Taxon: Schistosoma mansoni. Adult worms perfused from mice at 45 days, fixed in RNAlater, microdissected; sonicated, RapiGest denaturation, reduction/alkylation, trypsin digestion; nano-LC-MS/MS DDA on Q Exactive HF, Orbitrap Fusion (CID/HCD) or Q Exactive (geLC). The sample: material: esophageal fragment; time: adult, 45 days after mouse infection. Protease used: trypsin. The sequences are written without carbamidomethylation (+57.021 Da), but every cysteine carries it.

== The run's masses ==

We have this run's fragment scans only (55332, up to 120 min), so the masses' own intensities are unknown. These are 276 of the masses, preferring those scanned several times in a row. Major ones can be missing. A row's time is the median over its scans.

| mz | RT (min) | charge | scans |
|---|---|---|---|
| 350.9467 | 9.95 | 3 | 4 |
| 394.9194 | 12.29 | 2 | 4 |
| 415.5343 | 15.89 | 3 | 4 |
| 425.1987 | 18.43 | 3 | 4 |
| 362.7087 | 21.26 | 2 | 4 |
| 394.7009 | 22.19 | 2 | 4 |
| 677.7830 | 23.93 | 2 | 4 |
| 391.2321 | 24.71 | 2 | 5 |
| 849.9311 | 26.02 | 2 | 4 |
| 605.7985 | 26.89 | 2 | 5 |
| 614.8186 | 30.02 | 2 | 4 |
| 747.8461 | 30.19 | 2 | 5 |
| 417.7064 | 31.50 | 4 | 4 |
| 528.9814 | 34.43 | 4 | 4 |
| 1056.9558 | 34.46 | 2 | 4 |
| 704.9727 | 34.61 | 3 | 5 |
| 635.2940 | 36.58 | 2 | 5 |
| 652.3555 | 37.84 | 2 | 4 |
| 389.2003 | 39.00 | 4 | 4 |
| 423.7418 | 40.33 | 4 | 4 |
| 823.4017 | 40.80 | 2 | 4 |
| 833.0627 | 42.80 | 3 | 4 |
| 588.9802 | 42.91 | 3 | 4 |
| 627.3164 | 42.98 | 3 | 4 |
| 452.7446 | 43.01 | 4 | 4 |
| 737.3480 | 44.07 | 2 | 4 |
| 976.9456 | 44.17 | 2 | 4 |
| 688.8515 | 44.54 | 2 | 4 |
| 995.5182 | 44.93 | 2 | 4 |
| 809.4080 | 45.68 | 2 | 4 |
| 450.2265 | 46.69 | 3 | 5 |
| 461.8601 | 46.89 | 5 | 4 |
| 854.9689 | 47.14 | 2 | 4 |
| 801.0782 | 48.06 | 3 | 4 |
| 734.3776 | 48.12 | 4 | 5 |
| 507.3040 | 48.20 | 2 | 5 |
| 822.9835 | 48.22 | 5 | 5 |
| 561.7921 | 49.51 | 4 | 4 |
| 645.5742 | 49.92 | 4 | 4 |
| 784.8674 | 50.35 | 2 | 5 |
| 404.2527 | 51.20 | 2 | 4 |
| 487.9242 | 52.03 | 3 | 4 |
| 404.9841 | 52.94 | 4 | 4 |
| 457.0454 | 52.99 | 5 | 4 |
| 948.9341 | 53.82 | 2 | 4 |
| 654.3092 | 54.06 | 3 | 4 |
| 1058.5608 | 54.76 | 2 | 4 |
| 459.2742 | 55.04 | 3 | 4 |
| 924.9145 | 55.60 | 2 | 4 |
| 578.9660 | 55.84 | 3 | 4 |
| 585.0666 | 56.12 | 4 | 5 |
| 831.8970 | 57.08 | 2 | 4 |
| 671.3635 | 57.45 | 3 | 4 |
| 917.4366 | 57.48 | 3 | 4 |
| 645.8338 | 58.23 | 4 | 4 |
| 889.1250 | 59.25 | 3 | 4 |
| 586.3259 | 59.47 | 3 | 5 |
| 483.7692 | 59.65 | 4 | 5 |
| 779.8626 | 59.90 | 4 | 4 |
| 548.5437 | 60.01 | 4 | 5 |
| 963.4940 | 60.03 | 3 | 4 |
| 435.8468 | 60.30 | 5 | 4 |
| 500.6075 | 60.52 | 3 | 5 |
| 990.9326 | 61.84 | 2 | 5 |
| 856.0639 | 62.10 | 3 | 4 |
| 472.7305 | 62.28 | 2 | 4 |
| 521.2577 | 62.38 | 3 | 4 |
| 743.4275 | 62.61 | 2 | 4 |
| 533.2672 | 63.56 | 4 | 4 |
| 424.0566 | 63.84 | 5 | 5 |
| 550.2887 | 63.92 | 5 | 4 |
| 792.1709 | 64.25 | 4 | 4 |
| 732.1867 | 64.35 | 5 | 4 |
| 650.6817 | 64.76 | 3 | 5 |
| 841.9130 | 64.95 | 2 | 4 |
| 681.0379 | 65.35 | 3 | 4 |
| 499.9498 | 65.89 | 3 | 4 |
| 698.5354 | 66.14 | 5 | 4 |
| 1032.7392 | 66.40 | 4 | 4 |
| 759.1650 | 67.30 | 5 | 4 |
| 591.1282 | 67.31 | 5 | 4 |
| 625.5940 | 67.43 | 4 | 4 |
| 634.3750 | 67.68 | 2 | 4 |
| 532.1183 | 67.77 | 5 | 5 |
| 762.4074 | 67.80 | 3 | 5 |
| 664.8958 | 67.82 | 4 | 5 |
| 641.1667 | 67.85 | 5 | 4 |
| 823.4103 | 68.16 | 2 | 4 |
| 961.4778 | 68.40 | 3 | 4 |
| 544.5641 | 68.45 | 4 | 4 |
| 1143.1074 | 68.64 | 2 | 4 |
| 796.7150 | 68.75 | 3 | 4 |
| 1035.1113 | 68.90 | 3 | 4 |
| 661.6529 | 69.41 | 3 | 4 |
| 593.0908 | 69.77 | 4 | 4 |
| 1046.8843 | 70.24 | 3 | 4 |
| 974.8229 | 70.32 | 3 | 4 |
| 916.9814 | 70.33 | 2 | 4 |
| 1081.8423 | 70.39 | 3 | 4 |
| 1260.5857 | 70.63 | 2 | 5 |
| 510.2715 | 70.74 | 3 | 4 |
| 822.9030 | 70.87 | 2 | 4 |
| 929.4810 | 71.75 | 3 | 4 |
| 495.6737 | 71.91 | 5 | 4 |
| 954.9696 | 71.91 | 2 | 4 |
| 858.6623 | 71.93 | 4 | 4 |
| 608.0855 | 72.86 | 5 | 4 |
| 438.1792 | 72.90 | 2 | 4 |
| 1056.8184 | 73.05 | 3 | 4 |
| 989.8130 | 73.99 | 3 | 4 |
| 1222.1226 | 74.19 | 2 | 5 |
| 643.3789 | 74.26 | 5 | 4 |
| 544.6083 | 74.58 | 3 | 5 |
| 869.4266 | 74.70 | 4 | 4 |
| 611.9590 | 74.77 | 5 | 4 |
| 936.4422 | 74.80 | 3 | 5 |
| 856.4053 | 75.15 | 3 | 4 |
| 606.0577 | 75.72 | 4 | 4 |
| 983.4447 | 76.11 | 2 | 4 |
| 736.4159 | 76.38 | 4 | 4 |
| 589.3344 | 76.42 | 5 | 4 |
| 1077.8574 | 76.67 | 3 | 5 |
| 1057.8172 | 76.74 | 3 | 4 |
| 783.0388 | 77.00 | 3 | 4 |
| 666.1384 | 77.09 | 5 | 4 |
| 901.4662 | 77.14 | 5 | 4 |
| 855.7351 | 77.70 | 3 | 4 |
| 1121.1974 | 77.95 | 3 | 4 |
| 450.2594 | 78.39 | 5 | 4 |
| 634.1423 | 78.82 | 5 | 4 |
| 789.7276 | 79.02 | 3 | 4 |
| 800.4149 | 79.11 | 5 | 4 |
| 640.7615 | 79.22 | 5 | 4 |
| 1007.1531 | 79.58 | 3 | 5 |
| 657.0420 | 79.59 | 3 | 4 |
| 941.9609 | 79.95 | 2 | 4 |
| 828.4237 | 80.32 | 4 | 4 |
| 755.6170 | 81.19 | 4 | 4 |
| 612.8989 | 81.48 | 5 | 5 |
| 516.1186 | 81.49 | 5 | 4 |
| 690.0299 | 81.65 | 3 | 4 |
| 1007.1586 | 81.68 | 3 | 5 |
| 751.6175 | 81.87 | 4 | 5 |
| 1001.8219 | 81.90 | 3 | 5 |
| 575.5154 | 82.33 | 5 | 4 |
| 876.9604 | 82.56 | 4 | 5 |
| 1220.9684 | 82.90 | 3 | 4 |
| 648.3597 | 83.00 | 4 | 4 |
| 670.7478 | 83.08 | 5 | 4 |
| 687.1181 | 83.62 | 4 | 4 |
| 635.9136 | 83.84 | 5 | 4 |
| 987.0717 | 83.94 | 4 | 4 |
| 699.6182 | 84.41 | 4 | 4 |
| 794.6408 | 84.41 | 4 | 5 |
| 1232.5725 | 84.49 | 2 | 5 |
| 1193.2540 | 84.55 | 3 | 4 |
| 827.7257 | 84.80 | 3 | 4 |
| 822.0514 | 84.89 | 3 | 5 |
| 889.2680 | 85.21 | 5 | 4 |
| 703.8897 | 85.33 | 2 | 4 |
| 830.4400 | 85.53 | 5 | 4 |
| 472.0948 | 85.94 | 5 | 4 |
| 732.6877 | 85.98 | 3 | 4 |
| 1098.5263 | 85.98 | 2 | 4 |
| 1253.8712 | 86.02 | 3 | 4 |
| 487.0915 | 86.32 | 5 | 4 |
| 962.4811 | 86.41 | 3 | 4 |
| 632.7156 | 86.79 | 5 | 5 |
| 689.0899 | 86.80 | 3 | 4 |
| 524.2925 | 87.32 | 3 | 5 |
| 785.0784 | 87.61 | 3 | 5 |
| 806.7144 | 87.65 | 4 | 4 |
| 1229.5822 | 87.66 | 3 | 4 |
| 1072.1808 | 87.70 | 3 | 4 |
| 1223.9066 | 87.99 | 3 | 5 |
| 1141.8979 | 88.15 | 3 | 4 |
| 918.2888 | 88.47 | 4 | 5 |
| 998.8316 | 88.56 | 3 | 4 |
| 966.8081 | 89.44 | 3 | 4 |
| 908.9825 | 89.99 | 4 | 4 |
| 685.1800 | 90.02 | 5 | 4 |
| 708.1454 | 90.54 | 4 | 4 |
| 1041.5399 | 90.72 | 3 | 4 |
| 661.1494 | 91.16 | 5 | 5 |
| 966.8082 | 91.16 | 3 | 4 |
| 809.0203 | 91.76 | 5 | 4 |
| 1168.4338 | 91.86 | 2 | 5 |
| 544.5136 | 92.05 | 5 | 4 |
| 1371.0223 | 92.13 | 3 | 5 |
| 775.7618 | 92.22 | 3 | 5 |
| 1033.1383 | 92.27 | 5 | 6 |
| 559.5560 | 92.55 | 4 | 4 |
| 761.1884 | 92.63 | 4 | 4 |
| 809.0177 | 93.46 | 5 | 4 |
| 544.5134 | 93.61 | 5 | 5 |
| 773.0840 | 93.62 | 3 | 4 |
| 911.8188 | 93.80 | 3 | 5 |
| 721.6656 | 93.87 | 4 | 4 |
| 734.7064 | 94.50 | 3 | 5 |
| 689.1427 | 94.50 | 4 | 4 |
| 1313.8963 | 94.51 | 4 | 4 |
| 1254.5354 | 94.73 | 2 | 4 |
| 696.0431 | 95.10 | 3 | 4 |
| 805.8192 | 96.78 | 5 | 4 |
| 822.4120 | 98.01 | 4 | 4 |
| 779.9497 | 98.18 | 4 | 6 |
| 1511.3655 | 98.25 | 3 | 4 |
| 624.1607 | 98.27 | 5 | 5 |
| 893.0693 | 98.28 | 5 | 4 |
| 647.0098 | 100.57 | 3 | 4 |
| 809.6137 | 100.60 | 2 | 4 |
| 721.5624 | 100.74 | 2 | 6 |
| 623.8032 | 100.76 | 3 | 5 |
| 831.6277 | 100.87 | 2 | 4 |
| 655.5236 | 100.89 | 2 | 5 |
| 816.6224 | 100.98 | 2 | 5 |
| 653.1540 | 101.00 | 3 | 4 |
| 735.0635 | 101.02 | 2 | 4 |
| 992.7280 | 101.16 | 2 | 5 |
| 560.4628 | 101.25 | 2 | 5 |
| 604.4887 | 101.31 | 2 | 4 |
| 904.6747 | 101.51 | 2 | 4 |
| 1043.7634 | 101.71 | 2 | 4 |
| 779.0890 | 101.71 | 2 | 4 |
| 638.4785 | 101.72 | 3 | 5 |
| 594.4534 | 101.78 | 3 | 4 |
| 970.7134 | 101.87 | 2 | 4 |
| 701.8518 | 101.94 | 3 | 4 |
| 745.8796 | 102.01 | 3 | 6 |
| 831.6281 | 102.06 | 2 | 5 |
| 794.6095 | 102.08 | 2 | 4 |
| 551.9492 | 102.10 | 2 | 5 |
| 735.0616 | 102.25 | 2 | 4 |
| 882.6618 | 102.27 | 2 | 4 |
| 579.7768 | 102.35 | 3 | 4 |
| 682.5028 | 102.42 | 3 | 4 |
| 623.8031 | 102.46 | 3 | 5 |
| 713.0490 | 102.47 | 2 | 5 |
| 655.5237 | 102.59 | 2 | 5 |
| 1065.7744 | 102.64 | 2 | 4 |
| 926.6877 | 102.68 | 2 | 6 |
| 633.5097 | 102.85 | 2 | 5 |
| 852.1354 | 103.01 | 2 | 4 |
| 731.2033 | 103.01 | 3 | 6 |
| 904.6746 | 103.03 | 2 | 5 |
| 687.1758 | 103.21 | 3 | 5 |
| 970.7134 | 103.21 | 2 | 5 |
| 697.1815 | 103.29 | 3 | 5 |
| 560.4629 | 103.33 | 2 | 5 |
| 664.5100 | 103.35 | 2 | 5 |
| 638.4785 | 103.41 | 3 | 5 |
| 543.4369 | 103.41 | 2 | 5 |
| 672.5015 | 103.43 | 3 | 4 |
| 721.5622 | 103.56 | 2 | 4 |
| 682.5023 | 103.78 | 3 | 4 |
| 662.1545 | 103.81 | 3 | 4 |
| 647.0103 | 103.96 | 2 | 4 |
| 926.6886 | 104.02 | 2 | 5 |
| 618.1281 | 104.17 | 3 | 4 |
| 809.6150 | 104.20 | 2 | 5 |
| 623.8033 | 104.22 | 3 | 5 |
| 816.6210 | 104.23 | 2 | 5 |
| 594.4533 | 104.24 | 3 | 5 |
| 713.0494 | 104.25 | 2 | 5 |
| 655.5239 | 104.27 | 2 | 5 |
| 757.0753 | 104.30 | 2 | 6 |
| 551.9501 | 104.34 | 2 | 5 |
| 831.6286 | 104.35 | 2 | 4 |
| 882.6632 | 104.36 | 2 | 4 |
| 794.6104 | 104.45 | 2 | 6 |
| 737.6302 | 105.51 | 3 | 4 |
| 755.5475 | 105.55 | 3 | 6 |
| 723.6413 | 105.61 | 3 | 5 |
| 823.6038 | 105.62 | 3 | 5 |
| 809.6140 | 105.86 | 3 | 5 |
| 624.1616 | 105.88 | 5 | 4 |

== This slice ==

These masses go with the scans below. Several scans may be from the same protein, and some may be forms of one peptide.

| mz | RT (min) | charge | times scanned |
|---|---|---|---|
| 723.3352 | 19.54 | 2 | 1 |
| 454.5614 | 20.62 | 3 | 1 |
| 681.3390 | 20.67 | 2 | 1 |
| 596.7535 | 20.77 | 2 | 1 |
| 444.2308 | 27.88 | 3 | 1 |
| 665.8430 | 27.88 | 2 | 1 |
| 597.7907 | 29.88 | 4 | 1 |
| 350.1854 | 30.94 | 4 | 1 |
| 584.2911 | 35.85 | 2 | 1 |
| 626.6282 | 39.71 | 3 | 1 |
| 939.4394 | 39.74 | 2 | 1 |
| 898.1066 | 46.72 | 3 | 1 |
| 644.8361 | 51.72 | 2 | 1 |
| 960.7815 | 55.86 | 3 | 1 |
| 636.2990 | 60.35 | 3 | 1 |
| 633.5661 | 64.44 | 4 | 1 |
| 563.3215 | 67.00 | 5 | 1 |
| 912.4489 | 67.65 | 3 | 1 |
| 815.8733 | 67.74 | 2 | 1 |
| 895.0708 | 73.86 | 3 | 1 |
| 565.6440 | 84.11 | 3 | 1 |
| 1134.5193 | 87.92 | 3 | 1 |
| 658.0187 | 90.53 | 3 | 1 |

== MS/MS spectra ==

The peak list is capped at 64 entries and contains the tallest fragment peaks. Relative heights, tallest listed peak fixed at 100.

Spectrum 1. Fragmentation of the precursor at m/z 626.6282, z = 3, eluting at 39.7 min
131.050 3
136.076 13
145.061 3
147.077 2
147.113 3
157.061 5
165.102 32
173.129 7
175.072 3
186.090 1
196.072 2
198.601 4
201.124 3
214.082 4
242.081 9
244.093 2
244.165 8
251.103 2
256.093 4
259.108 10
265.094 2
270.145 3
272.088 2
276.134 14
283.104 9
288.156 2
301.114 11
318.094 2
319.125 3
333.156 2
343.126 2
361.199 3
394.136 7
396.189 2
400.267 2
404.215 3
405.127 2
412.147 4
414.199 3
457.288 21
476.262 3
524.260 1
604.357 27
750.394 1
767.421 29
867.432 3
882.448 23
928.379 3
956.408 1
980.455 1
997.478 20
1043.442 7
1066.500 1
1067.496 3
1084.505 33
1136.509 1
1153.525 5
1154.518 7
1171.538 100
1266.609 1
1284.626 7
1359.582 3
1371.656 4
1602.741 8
Candidate sequences:
1. FQGSSSISSDDYFGRPK: 99%
Source protein: Putative arf gtpase-activating protein (A0A3Q0KTV1)
Peak identities: y1 147.113, y2 244.165, y3 400.267, y4 457.288, y5 604.357, y6 767.421, y7 882.448, y8 997.478, y9 1084.505, y10 1171.538, y11 1284.626, y12 1371.656, y15 1602.741, b2 276.134, b3 333.156, y6-NH3 750.394, y8-NH3 980.455, y9-H2O 1066.500, y10-H2O 1153.525, y10-NH3 1154.518, y11-H2O 1266.609, b2-NH3 259.108, int. GS 145.061, int. SS-CO 147.077, int. SS-H2O 157.061, int. SI-CO 173.129, int. SS 175.072, int. SI 201.124, int. SSI-H2O 270.145, int. SSI 288.156, int. SDD 318.094, int. GSSS 319.125, int. FGR 361.199, int. SSDD 405.127, int. YFGR 524.260, immonium Y 136.076

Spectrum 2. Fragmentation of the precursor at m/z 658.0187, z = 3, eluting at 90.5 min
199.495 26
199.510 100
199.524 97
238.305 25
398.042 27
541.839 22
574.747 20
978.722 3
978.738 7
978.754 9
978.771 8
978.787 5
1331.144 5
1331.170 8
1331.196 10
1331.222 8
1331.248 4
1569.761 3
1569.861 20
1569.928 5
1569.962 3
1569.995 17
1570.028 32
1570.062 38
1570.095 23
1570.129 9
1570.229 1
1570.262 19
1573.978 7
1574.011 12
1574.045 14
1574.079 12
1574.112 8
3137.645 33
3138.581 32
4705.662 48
Candidate sequences: none found

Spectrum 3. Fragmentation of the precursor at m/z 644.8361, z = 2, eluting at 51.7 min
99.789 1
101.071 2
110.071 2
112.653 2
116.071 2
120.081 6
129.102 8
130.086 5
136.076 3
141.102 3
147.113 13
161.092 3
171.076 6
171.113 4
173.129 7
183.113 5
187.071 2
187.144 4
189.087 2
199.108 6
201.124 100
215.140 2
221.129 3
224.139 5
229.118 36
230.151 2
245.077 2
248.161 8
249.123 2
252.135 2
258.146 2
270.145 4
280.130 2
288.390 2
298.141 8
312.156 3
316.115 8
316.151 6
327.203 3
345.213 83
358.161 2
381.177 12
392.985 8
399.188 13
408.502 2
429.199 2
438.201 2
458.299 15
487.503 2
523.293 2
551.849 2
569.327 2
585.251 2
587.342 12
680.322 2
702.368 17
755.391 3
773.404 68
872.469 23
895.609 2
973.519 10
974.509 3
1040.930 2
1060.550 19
Candidate sequences:
1. DLSTVADELPTK: 99%
Source protein: Putative arf gtpase-activating protein (A0A3Q0KTV1)
Peak identities: y1 147.113, y2 248.161, y3 345.213, y4 458.299, y5 587.342, y6 702.368, y7 773.404, y8 872.469, y9 973.519, y10 1060.550, b2 229.118, b3 316.151, y1-H2O 129.102, y1-NH3 130.086, y2-H2O 230.151, y3-H2O 327.203, y5-H2O 569.327, y7-H2O 755.391, b3-H2O 298.141, b4-H2O 399.188, a2 201.124, int. ST-CO 161.092, int. ST-H2O 171.076, int. VA 171.113, int. AD 187.071, int. ST 189.087, int. PT 199.108, int. DE 245.077, int. ADE 316.115, int. DEL 358.161, int. ADEL 429.199

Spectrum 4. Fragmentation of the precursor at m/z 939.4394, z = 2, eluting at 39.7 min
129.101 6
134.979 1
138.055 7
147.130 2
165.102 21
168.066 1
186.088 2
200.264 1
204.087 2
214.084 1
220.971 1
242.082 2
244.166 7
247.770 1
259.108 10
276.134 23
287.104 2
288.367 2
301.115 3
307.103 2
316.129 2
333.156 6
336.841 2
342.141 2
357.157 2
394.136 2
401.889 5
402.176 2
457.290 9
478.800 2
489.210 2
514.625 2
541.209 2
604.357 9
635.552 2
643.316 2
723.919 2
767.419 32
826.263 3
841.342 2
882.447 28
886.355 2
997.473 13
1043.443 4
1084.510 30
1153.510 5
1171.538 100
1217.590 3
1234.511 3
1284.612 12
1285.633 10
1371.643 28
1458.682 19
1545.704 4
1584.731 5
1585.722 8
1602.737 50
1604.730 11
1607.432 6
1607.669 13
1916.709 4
Same neutral mass as scan 1, at another charge and at about the same time. Shared peaks include scan 1's y6, y7, y8, y9, y10, y11, y12 and y15.
Candidate sequences:
1. FQGSSSISSDDYFGRPK: 99%
Source protein: Putative arf gtpase-activating protein (A0A3Q0KTV1)
Peak identities: y2 244.166, y4 457.290, y5 604.357, y6 767.419, y7 882.447, y8 997.473, y9 1084.510, y10 1171.538, y11 1284.612, y12 1371.643, y13 1458.682, y14 1545.704, y15 1602.737, b2 276.134, b3 333.156, y1-H2O 129.101, y15-H2O 1584.731, y15-NH3 1585.722, b2-NH3 259.108, b3-NH3 316.129, b4-H2O 402.176, b5-H2O 489.210, int. QG 186.088

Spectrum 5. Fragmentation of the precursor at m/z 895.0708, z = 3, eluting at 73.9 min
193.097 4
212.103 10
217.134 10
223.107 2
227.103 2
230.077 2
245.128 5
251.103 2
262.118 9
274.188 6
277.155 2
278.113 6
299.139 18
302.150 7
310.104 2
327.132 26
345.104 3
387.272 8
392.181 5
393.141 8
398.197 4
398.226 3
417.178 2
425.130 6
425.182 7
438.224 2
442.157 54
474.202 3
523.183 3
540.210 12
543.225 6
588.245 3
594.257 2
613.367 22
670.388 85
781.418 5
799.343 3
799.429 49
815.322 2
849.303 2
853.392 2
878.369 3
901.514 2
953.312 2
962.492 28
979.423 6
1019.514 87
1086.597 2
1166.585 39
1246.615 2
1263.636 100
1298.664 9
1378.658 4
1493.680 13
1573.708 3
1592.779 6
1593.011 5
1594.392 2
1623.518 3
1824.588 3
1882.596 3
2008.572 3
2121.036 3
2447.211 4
Candidate sequences:
1. YYFNYDIPNDDPFGYEGPEIVR: 99%
Source protein: Nucleosome assembly protein (A0A5K4F8R8)
Peak identities: y2 274.188, y3 387.272, y5 613.367, y6 670.388, y7 799.429, y8 962.492, y9 1019.514, y10 1166.585, y11 1263.636, y12 1378.658, y13 1493.680, b2 327.132, b3 474.202, b4 588.245, b7 979.423, y7-H2O 781.418, y11-NH3 1246.615, b6-NH3 849.303, a2 299.139, int. PN 212.103, int. PF-CO 217.134, int. PE 227.103, int. ND 230.077, int. PF 245.128, int. FN 262.118, int. NY 278.113, int. PFG 302.150, int. NDD 345.104, int. YDI 392.181, int. NYD 393.141, int. DPFG 417.178, int. YFN 425.182, int. PNDD 442.157, int. FNYD 540.210, int. PFGYE 594.257

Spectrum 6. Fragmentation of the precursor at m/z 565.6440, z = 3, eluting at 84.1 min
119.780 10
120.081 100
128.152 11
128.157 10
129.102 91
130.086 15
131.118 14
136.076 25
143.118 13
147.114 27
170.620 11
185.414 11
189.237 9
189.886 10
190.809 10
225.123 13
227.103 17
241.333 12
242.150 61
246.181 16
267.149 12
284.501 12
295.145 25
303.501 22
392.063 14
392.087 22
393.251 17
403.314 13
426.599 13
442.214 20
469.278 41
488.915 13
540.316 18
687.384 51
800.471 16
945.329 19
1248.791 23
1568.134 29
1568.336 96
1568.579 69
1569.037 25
Candidate sequences:
1. IQLNPEEALFFFVK: 99%
Source protein: Putative gaba(A) receptor-associated protein (G4V6Z2)
Peak identities: y1 147.114, y2 246.181, y3 393.251, y4 540.316, y5 687.384, y6 800.471, b2 242.150, b4 469.278, y1-H2O 129.102, y1-NH3 130.086, b2-NH3 225.123, int. FFF 442.214, immonium F 120.081

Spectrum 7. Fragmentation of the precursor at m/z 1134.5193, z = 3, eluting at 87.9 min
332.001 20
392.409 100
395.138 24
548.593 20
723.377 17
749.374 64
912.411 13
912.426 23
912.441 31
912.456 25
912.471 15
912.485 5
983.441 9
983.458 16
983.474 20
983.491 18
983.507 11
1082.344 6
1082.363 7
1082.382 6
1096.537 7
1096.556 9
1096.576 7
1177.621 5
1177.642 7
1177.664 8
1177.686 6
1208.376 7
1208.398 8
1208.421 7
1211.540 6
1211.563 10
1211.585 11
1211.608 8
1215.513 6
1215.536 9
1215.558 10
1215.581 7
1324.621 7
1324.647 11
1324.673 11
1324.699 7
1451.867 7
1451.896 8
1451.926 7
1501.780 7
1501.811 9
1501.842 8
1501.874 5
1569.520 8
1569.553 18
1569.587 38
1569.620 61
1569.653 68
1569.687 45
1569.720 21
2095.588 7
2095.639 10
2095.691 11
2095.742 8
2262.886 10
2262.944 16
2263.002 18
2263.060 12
Candidate sequences:
1. EDFDNLRDPLTEEEQDMLDLAYGLTDTSR: 90%
Source protein: Putative adrenodoxin (A0A3Q0KCS0)
Peak identities: y7 749.374, y8 912.441, y9 983.474, y10 1096.556, y11 1211.585, y12 1324.673, b10 1215.558

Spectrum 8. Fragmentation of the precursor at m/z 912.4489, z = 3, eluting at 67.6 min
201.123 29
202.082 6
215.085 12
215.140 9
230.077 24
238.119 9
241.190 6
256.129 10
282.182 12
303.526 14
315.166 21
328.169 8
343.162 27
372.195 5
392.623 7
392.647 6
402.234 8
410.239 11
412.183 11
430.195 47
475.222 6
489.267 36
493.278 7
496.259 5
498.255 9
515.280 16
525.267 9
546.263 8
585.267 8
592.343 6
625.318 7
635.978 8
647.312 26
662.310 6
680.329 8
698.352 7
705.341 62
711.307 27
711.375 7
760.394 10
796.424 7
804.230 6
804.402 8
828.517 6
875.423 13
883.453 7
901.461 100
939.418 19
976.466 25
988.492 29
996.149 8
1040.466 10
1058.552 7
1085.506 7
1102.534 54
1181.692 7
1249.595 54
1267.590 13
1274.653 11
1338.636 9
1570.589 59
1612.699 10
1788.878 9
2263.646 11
Candidate sequences:
1. MTLEQSVGPTVDNLFNSPVSESGPTK selected as M+1: 90%
Source protein: Putative arf gtpase-activating protein (A0A3Q0KTV1)
Peak identities: y4 402.234, y5 489.267, y7 705.341, y8 804.402, y9 901.461, y10 988.492, y11 1102.534, y12 1249.595, b4 475.222, y9-H2O 883.453, y11-NH3 1085.506, b2-H2O 215.085, b3-H2O 328.169, b5-H2O 585.267, int. GPT-H2O 238.119, int. GPT 256.129, int. QSV 315.166, int. DNL 343.162, int. TVDN 430.195

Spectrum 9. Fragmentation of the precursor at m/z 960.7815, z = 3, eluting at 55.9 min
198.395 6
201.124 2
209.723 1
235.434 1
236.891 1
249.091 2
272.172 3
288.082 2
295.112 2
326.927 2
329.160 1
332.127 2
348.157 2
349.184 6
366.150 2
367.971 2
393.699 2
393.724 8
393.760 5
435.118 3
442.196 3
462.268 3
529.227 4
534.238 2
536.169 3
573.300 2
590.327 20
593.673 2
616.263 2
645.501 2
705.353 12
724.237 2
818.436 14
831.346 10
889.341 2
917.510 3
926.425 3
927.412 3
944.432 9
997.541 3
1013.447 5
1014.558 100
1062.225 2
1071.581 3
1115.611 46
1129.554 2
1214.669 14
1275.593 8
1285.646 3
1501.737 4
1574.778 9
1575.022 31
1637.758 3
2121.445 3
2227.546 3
Candidate sequences:
1. SPSEQSSQLSTTM[+15.9949]NGDVTPVIDQLSSR: 90%
Source protein: Lysophospholipid acyltransferase 5 (A0A3Q0KSH3)
Peak identities: y3 349.184, y4 462.268, y5 590.327, y6 705.353, y7 818.436, y8 917.510, y9 1014.558, y10 1115.611, y11 1214.669, b5 529.227, b6 616.263, b8 831.346, b9 944.432, y5-NH3 573.300, y9-NH3 997.541, b9-H2O 926.425, b9-NH3 927.412, b10-H2O 1013.447, int. LS 201.124, int. TM[+15.9949] 249.091, int. PSEQ 442.196

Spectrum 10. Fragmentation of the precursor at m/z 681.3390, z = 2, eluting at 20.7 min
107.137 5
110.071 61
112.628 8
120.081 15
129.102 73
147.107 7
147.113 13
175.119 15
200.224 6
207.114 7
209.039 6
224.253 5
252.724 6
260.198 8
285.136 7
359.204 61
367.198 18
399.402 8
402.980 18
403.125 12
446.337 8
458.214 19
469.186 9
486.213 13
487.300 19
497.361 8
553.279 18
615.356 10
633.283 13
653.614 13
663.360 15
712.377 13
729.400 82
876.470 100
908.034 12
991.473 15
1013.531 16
Candidate sequences:
1. FSNHFNQKPSR: 99%
Source protein: Putative arf gtpase-activating protein (A0A3Q0KTV1)
Peak identities: y1 175.119, y3 359.204, y4 487.300, y5 615.356, y6 729.400, y7 876.470, y8 1013.531, b4 486.213, b5 633.283, y6-NH3 712.377, b4-NH3 469.186, a2 207.114, a4 458.214, int. HF 285.136, immonium H 110.071, immonium F 120.081

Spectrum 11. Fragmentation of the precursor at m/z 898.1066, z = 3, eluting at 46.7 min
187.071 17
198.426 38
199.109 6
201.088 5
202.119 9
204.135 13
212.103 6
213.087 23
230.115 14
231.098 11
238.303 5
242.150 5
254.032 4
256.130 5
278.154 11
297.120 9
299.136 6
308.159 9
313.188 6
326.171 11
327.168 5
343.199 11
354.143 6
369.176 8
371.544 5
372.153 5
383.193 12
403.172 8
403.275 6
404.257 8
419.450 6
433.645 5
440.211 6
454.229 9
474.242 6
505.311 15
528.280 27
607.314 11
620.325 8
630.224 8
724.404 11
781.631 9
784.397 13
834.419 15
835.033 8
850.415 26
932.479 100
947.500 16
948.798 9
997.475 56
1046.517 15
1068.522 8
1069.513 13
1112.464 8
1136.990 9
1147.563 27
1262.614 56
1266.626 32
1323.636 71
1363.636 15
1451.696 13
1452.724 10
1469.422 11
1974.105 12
Candidate sequences:
1. SPSKQPTSLSSTQSETNPDLSELMK: 90%
Source protein: Putative arf gtpase-activating protein (A0A3Q0KTV1)
Peak identities: y2 278.154, y5 607.314, y8 932.479, y9 1046.517, y10 1147.563, y12 1363.636, b5 528.280, b4-NH3 383.193, b5-NH3++ 256.130, int. PSK 313.188, int. PDL 326.171, int. QPT 327.168

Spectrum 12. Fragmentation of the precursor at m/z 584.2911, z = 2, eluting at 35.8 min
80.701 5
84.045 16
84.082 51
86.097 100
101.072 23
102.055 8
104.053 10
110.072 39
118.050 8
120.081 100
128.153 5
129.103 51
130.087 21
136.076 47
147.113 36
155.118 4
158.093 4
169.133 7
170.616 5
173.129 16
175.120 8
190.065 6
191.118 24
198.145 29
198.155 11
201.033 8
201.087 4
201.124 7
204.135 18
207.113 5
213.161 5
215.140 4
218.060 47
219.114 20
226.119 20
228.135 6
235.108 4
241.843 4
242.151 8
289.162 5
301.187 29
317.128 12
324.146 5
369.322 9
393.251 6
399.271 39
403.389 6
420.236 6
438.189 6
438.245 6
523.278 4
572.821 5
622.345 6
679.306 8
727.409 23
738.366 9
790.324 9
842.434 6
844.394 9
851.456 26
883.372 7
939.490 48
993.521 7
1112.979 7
Candidate sequences:
1. GCVINWHPGK: 99%
Source protein: Nucleosome assembly protein (A0A5K4F8R8)
Peak identities: y1 147.113, y2 204.135, y3 301.187, y4 438.245, y6 738.366, y7 851.456, b2 218.060, b3 317.128, y1-H2O 129.103, y1-NH3 130.087, y4-H2O 420.236, a2 190.065, int. NWH 438.189, immonium K-NH3 84.082, immonium L/I 86.097, immonium H 110.072

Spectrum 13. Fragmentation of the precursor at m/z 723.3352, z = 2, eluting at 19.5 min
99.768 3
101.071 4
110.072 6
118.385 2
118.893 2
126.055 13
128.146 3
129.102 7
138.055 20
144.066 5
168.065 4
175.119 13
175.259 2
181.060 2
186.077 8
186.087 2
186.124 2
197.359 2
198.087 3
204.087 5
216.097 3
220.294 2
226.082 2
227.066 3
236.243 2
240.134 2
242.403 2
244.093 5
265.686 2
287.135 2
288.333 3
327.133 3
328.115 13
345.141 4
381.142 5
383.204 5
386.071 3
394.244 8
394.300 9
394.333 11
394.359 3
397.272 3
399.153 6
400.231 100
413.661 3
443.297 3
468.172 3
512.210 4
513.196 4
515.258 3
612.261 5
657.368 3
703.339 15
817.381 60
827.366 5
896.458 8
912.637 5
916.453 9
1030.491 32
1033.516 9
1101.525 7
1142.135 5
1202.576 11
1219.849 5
Candidate sequences:
1. QDTANVNSTDPQR: 99%
Source protein: Putative arf gtpase-activating protein (A0A3Q0KTV1)
Peak identities: y1 175.119, y3 400.231, y4 515.258, y6 703.339, y7 817.381, y8 916.453, y9 1030.491, y10 1101.525, y11 1202.576, b2 244.093, b3 345.141, y3-NH3 383.204, b2-H2O 226.082, b2-NH3 227.066, b3-H2O 327.133, b3-NH3 328.115, b4-NH3 399.153, b5-H2O 512.210, b5-NH3 513.196, b6-NH3 612.261, a1 101.071, a2 216.097, int. AN 186.087, int. TAN 287.135

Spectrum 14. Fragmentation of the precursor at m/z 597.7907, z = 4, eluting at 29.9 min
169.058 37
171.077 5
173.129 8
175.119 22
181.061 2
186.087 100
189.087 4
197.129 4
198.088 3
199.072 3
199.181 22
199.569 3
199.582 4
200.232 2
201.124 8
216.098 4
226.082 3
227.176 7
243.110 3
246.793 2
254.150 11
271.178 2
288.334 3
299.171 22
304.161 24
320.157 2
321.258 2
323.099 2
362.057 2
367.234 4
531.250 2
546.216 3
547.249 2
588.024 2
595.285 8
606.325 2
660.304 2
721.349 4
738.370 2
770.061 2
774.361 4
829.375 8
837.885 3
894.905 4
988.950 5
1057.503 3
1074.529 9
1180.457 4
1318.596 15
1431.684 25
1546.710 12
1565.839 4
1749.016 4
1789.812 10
Candidate sequences:
1. GQILSTNQDLEDNEKRNEER: 99%
Source protein: Putative arf gtpase-activating protein (A0A3Q0KTV1)
Peak identities: y1 175.119, y2 304.161, y4 547.249, y8 1074.529, y9++ 595.285, y10 1318.596, y11 1431.684, y12 1546.710, y13++ 837.885, y14++ 894.905, y16++ 988.950, b2 186.087, b3 299.171, y8-NH3 1057.503, y13-NH3++ 829.375, b2-NH3 169.058, a3 271.178, int. ST-H2O 171.077, int. LS-CO 173.129, int. ST 189.087, int. TN-H2O 198.088, int. IL-CO 199.181, int. LS 201.124, int. TN 216.098, int. IL 227.176, int. NQ 243.110

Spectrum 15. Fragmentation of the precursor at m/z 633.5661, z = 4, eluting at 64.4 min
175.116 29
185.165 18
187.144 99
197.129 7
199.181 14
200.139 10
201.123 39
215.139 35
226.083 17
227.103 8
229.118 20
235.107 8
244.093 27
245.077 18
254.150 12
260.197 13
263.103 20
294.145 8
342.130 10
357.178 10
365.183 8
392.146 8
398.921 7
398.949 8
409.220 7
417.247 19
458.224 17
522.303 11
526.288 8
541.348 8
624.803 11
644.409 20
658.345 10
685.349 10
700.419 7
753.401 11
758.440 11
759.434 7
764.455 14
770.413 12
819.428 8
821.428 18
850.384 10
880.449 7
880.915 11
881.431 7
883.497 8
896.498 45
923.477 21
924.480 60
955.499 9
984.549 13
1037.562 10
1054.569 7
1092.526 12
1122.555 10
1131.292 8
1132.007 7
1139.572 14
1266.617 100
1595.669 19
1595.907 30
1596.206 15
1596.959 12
Candidate sequences:
1. TLENISLFDEMVQDHDRDILK: 99%
Source protein: Nucleosome assembly protein (A0A5K4F8R8)
Peak identities: y2 260.197, y3++ 187.144, y5 644.409, y6 759.434, y7 896.498, y9 1139.572, y11++ 685.349, y14++ 880.915, b2 215.139, b4 458.224, b6 658.345, y9-NH3 1122.555, b2-H2O 197.129, int. LEN 357.178, int. FDE 392.146

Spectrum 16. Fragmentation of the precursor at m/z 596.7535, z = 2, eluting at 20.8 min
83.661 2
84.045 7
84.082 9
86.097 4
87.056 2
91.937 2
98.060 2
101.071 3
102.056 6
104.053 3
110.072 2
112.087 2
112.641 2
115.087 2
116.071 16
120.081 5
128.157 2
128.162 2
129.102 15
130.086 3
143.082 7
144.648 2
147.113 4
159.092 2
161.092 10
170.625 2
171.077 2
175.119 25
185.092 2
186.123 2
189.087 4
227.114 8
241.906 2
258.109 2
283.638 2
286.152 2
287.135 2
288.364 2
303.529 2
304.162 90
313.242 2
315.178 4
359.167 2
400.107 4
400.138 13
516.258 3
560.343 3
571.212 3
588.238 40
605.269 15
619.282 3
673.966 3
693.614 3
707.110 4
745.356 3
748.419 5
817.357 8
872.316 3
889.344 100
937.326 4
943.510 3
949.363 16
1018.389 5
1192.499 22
Candidate sequences:
1. SRDNDWDER: 99%
Source protein: Putative arf gtpase-activating protein (A0A3Q0KTV1)
Peak identities: y1 175.119, y2 304.162, y4 605.269, y7 949.363, b3 359.167, b5 588.238, b7 889.344, b8 1018.389, y2-H2O 286.152, y2-NH3 287.135, b2-NH3 227.114, b5-NH3 571.212, b7-NH3 872.316, precursor 1192.499, immonium E-H2O 84.045, immonium N 87.056, immonium E 102.056, immonium R-NH3 112.087, immonium W 159.092

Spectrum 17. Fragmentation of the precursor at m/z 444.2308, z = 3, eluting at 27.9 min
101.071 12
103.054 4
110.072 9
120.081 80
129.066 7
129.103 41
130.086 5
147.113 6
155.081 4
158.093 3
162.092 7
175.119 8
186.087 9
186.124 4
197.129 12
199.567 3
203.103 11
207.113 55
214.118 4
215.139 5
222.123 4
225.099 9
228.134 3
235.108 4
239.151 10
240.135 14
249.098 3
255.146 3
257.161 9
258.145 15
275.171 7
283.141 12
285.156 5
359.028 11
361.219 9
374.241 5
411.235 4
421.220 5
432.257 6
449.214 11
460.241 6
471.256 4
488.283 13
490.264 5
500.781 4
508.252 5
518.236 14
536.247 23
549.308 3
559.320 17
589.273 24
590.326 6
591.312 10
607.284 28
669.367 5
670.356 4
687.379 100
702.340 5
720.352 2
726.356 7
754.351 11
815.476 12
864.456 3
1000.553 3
Candidate sequences:
1. EISHSAFANVQK: 99%
Source protein: Putative arf gtpase-activating protein (A0A3Q0KTV1)
Peak identities: y1 147.113, y2 275.171, y3 374.241, y4 488.283, y5 559.320, y8 864.456, y1-H2O 129.103, y1-NH3 130.086, y2-H2O 257.161, y2-NH3 258.145, y4-NH3 471.256, b4-H2O 449.214, b5-H2O 536.247, b6-H2O 607.284, b7-H2O 754.351, a2 215.139, int. ANV 285.156, immonium Q 101.071, immonium H 110.072, immonium F 120.081

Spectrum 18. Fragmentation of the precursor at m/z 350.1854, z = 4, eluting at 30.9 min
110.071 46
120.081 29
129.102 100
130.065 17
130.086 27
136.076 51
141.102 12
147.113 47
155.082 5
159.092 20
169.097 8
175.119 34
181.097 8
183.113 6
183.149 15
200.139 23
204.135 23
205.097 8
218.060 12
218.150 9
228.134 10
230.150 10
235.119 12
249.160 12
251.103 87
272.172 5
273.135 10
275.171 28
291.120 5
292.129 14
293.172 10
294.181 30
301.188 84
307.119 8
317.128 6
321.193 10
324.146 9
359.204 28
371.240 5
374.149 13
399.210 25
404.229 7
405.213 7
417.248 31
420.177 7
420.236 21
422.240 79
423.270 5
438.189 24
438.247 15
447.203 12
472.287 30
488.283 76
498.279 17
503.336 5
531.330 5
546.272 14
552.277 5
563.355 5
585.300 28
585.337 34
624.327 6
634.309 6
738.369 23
Candidate sequences:
1. TKGCVINWHPGK selected as M+1: 99%
Source protein: Nucleosome assembly protein (A0A5K4F8R8)
Peak identities: y1 147.113, y2 204.135, y3 301.188, y4 438.247, y5 624.327, y6 738.369, b2 230.150, b4 447.203, b5 546.272, y1-H2O 129.102, y1-NH3 130.086, y4-H2O 420.236, int. GCV 317.128, int. NWH 438.189, immonium H 110.071, immonium W 159.092

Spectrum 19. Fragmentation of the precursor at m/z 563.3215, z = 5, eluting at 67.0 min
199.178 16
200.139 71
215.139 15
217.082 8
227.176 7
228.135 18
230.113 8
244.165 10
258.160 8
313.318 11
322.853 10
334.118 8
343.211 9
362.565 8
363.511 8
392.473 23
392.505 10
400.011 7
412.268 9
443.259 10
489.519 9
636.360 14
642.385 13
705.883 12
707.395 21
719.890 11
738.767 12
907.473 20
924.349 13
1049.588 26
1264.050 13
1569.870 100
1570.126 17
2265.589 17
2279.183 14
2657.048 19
Candidate sequences: unassigned

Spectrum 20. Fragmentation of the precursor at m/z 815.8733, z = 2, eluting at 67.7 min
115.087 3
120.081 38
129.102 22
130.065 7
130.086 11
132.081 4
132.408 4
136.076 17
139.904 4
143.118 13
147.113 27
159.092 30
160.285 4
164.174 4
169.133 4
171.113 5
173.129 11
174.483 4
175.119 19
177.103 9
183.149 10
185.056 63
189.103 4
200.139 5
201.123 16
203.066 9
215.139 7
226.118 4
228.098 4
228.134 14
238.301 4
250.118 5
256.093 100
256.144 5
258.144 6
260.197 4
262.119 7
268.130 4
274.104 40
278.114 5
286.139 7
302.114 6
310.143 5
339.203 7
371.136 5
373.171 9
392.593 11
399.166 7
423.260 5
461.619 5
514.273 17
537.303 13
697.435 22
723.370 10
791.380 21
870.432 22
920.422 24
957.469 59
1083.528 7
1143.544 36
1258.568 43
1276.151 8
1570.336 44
Candidate sequences:
1. DSAVDWSFADNYIK: 99%
Source protein: Lysophospholipid acyltransferase 5 (A0A3Q0KSH3)
Peak identities: y1 147.113, y2 260.197, y3 423.260, y4 537.303, y6 723.370, y7 870.432, y8 957.469, y9 1143.544, y10 1258.568, b2 203.066, b3 274.104, b4 373.171, y1-H2O 129.102, y1-NH3 130.086, b2-H2O 185.056, b3-H2O 256.093, int. AV-CO 143.118, int. AV 171.113, int. NY-CO 250.118, int. SAV 258.144, int. NY 278.114, int. AVD 286.139, int. DW 302.114, immonium F 120.081, immonium Y 136.076, immonium W 159.092

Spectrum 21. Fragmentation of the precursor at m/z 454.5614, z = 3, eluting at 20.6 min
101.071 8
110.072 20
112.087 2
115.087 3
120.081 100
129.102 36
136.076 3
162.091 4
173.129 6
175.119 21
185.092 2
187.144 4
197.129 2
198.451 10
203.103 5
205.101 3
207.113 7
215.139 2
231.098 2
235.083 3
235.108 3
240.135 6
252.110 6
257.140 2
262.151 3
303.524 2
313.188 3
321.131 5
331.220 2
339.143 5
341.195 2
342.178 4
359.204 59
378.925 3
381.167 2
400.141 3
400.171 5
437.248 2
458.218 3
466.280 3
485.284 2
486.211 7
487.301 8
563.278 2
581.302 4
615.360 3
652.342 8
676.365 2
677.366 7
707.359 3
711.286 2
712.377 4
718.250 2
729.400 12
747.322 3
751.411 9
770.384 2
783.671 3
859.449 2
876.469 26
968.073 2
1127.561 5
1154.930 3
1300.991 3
Same neutral mass as scan 10, in a different charge state and at about the same time. The peaks in common include that scan's b4, y1, y3, y4, y5, y6 and y7.
Candidate sequences:
1. FSNHFNQKPSR: 99%
Source protein: Putative arf gtpase-activating protein (A0A3Q0KTV1)
Peak identities: y1 175.119, y2 262.151, y3 359.204, y4 487.301, y5 615.360, y6 729.400, y7 876.469, y9 1127.561, b2 235.108, b4 486.211, b6 747.322, y3-H2O 341.195, y3-NH3 342.178, y6-NH3 712.377, y7-NH3 859.449, a2 207.113, a4 458.218, int. PS 185.092, int. NH 252.110, int. KPS 313.188, int. SNH-H2O 321.131, int. SNH 339.143, immonium Q 101.071, immonium H 110.072, immonium R-NH3 112.087, immonium F 120.081

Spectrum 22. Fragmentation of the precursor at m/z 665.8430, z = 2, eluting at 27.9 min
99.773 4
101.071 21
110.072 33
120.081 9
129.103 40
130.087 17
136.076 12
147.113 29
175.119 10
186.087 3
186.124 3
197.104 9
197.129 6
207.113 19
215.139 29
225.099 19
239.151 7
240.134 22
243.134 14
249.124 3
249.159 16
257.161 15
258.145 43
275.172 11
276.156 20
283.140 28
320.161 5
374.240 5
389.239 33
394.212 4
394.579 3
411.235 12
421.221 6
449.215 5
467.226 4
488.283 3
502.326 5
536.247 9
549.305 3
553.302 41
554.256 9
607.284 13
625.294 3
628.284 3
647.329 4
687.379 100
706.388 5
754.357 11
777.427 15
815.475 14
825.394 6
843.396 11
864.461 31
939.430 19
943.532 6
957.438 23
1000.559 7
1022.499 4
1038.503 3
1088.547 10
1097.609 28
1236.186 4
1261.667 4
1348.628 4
Same neutral mass as scan 17, in a different charge state and at about the same time. The peaks in common include scan 17's y1, y2, y3, y4 and y8.
Candidate sequences:
1. EISHSAFANVQK: 99%
Source protein: Putative arf gtpase-activating protein (A0A3Q0KTV1)
Peak identities: y1 147.113, y2 275.172, y3 374.240, y4 488.283, y6 706.388, y7 777.427, y8 864.461, y10 1088.547, b2 243.134, b4 467.226, b5 554.256, b6 625.294, b8 843.396, b9 957.438, y1-H2O 129.103, y1-NH3 130.087, y2-H2O 257.161, y2-NH3 258.145, b4-H2O 449.215, b5-H2O 536.247, b6-H2O 607.284, b7-H2O 754.357, b8-H2O 825.394, b9-H2O 939.430, b10-H2O 1038.503, a2 215.139, int. AN 186.087, int. SH-CO 197.104, int. SH 225.099, immonium Q 101.071, immonium H 110.072, immonium F 120.081

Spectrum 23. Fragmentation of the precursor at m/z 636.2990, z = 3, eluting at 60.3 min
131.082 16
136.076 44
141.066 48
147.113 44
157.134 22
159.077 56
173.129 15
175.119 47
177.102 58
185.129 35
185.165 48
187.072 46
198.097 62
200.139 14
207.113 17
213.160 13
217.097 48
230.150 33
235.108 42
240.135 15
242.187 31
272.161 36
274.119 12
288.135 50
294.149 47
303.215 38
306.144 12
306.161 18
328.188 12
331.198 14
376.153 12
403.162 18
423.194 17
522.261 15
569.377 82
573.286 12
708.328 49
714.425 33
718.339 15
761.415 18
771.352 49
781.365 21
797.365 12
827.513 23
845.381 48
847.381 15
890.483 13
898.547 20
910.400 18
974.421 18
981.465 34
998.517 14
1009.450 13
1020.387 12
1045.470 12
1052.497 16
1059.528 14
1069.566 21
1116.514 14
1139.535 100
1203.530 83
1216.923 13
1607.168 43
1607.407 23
Candidate sequences:
1. ADFSAIVSAAEHADVEM[+15.9949]K: 99%
Source protein: Putative arf gtpase-activating protein (A0A3Q0KTV1)
Peak identities: y1 147.113, y2 294.149, y3 423.194, y4 522.261, y6 708.328, y7 845.381, y8 974.421, y9 1045.470, y10 1116.514, y11 1203.530, b2 187.072, y2-CH4SO 230.150, y5-CH4SO 573.286, y9-CH4SO 981.465, y10-CH4SO 1052.497, y11-CH4SO 1139.535, b4-H2O 403.162, a2 159.077, a3 306.144, int. SAI 272.161, int. VEM[+15.9949] 376.153

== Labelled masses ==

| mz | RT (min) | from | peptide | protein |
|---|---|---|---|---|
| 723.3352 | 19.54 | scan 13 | QDTANVNSTDPQR | Putative arf gtpase-activating protein (A0A3Q0KTV1) |
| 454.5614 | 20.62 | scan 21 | FSNHFNQKPSR | Putative arf gtpase-activating protein (A0A3Q0KTV1) |
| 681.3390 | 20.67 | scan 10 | FSNHFNQKPSR | Putative arf gtpase-activating protein (A0A3Q0KTV1) |
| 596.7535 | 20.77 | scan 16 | SRDNDWDER | Putative arf gtpase-activating protein (A0A3Q0KTV1) |
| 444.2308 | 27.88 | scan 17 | EISHSAFANVQK | Putative arf gtpase-activating protein (A0A3Q0KTV1) |
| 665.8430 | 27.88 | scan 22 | EISHSAFANVQK | Putative arf gtpase-activating protein (A0A3Q0KTV1) |
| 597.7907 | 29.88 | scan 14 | GQILSTNQDLEDNEKRNEER | Putative arf gtpase-activating protein (A0A3Q0KTV1) |
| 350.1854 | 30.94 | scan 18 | TKGCVINWHPGK selected as M+1 | Nucleosome assembly protein (A0A5K4F8R8) |
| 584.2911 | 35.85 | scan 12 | GCVINWHPGK | Nucleosome assembly protein (A0A5K4F8R8) |
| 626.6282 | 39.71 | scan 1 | FQGSSSISSDDYFGRPK | Putative arf gtpase-activating protein (A0A3Q0KTV1) |
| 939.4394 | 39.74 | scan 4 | FQGSSSISSDDYFGRPK | Putative arf gtpase-activating protein (A0A3Q0KTV1) |
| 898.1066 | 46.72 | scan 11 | SPSKQPTSLSSTQSETNPDLSELMK | Putative arf gtpase-activating protein (A0A3Q0KTV1) |
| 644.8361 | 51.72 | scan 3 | DLSTVADELPTK | Putative arf gtpase-activating protein (A0A3Q0KTV1) |
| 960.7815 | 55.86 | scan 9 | SPSEQSSQLSTTM[+15.9949]NGDVTPVIDQLSSR | Lysophospholipid acyltransferase 5 (A0A3Q0KSH3) |
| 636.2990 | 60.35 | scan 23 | ADFSAIVSAAEHADVEM[+15.9949]K | Putative arf gtpase-activating protein (A0A3Q0KTV1) |
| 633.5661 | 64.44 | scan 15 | TLENISLFDEMVQDHDRDILK | Nucleosome assembly protein (A0A5K4F8R8) |
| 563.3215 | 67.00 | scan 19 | not assigned | - |
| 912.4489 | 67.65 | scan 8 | MTLEQSVGPTVDNLFNSPVSESGPTK selected as M+1 | Putative arf gtpase-activating protein (A0A3Q0KTV1) |
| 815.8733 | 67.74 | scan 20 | DSAVDWSFADNYIK | Lysophospholipid acyltransferase 5 (A0A3Q0KSH3) |
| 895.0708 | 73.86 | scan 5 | YYFNYDIPNDDPFGYEGPEIVR | Nucleosome assembly protein (A0A5K4F8R8) |
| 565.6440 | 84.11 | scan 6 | IQLNPEEALFFFVK | Putative gaba(A) receptor-associated protein (G4V6Z2) |
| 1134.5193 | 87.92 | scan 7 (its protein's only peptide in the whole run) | EDFDNLRDPLTEEEQDMLDLAYGLTDTSR | Putative adrenodoxin (A0A3Q0KCS0) (rests on one peptide) |
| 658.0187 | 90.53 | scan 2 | not assigned | - |

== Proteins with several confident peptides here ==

- Scans 1, 3, 4, 8, 10, 11, 13, 14, 16, 17, 21, 22 and 23: 10 peptides of Putative arf gtpase-activating protein (A0A3Q0KTV1). These scans cover residues 175-200, 229-266, 284-296, 314-325, 387-406, 409-445 and 472-488 of its 532 residues.
- Scans 5, 12, 15 and 18: 4 peptides of Nucleosome assembly protein (A0A5K4F8R8). These scans cover residues 148-168 and 206-239 of its 386 residues.
- Scans 9 and 20: 2 peptides of Lysophospholipid acyltransferase 5 (A0A3Q0KSH3). These scans cover residues 327-340 and 526-552 of its 555 residues.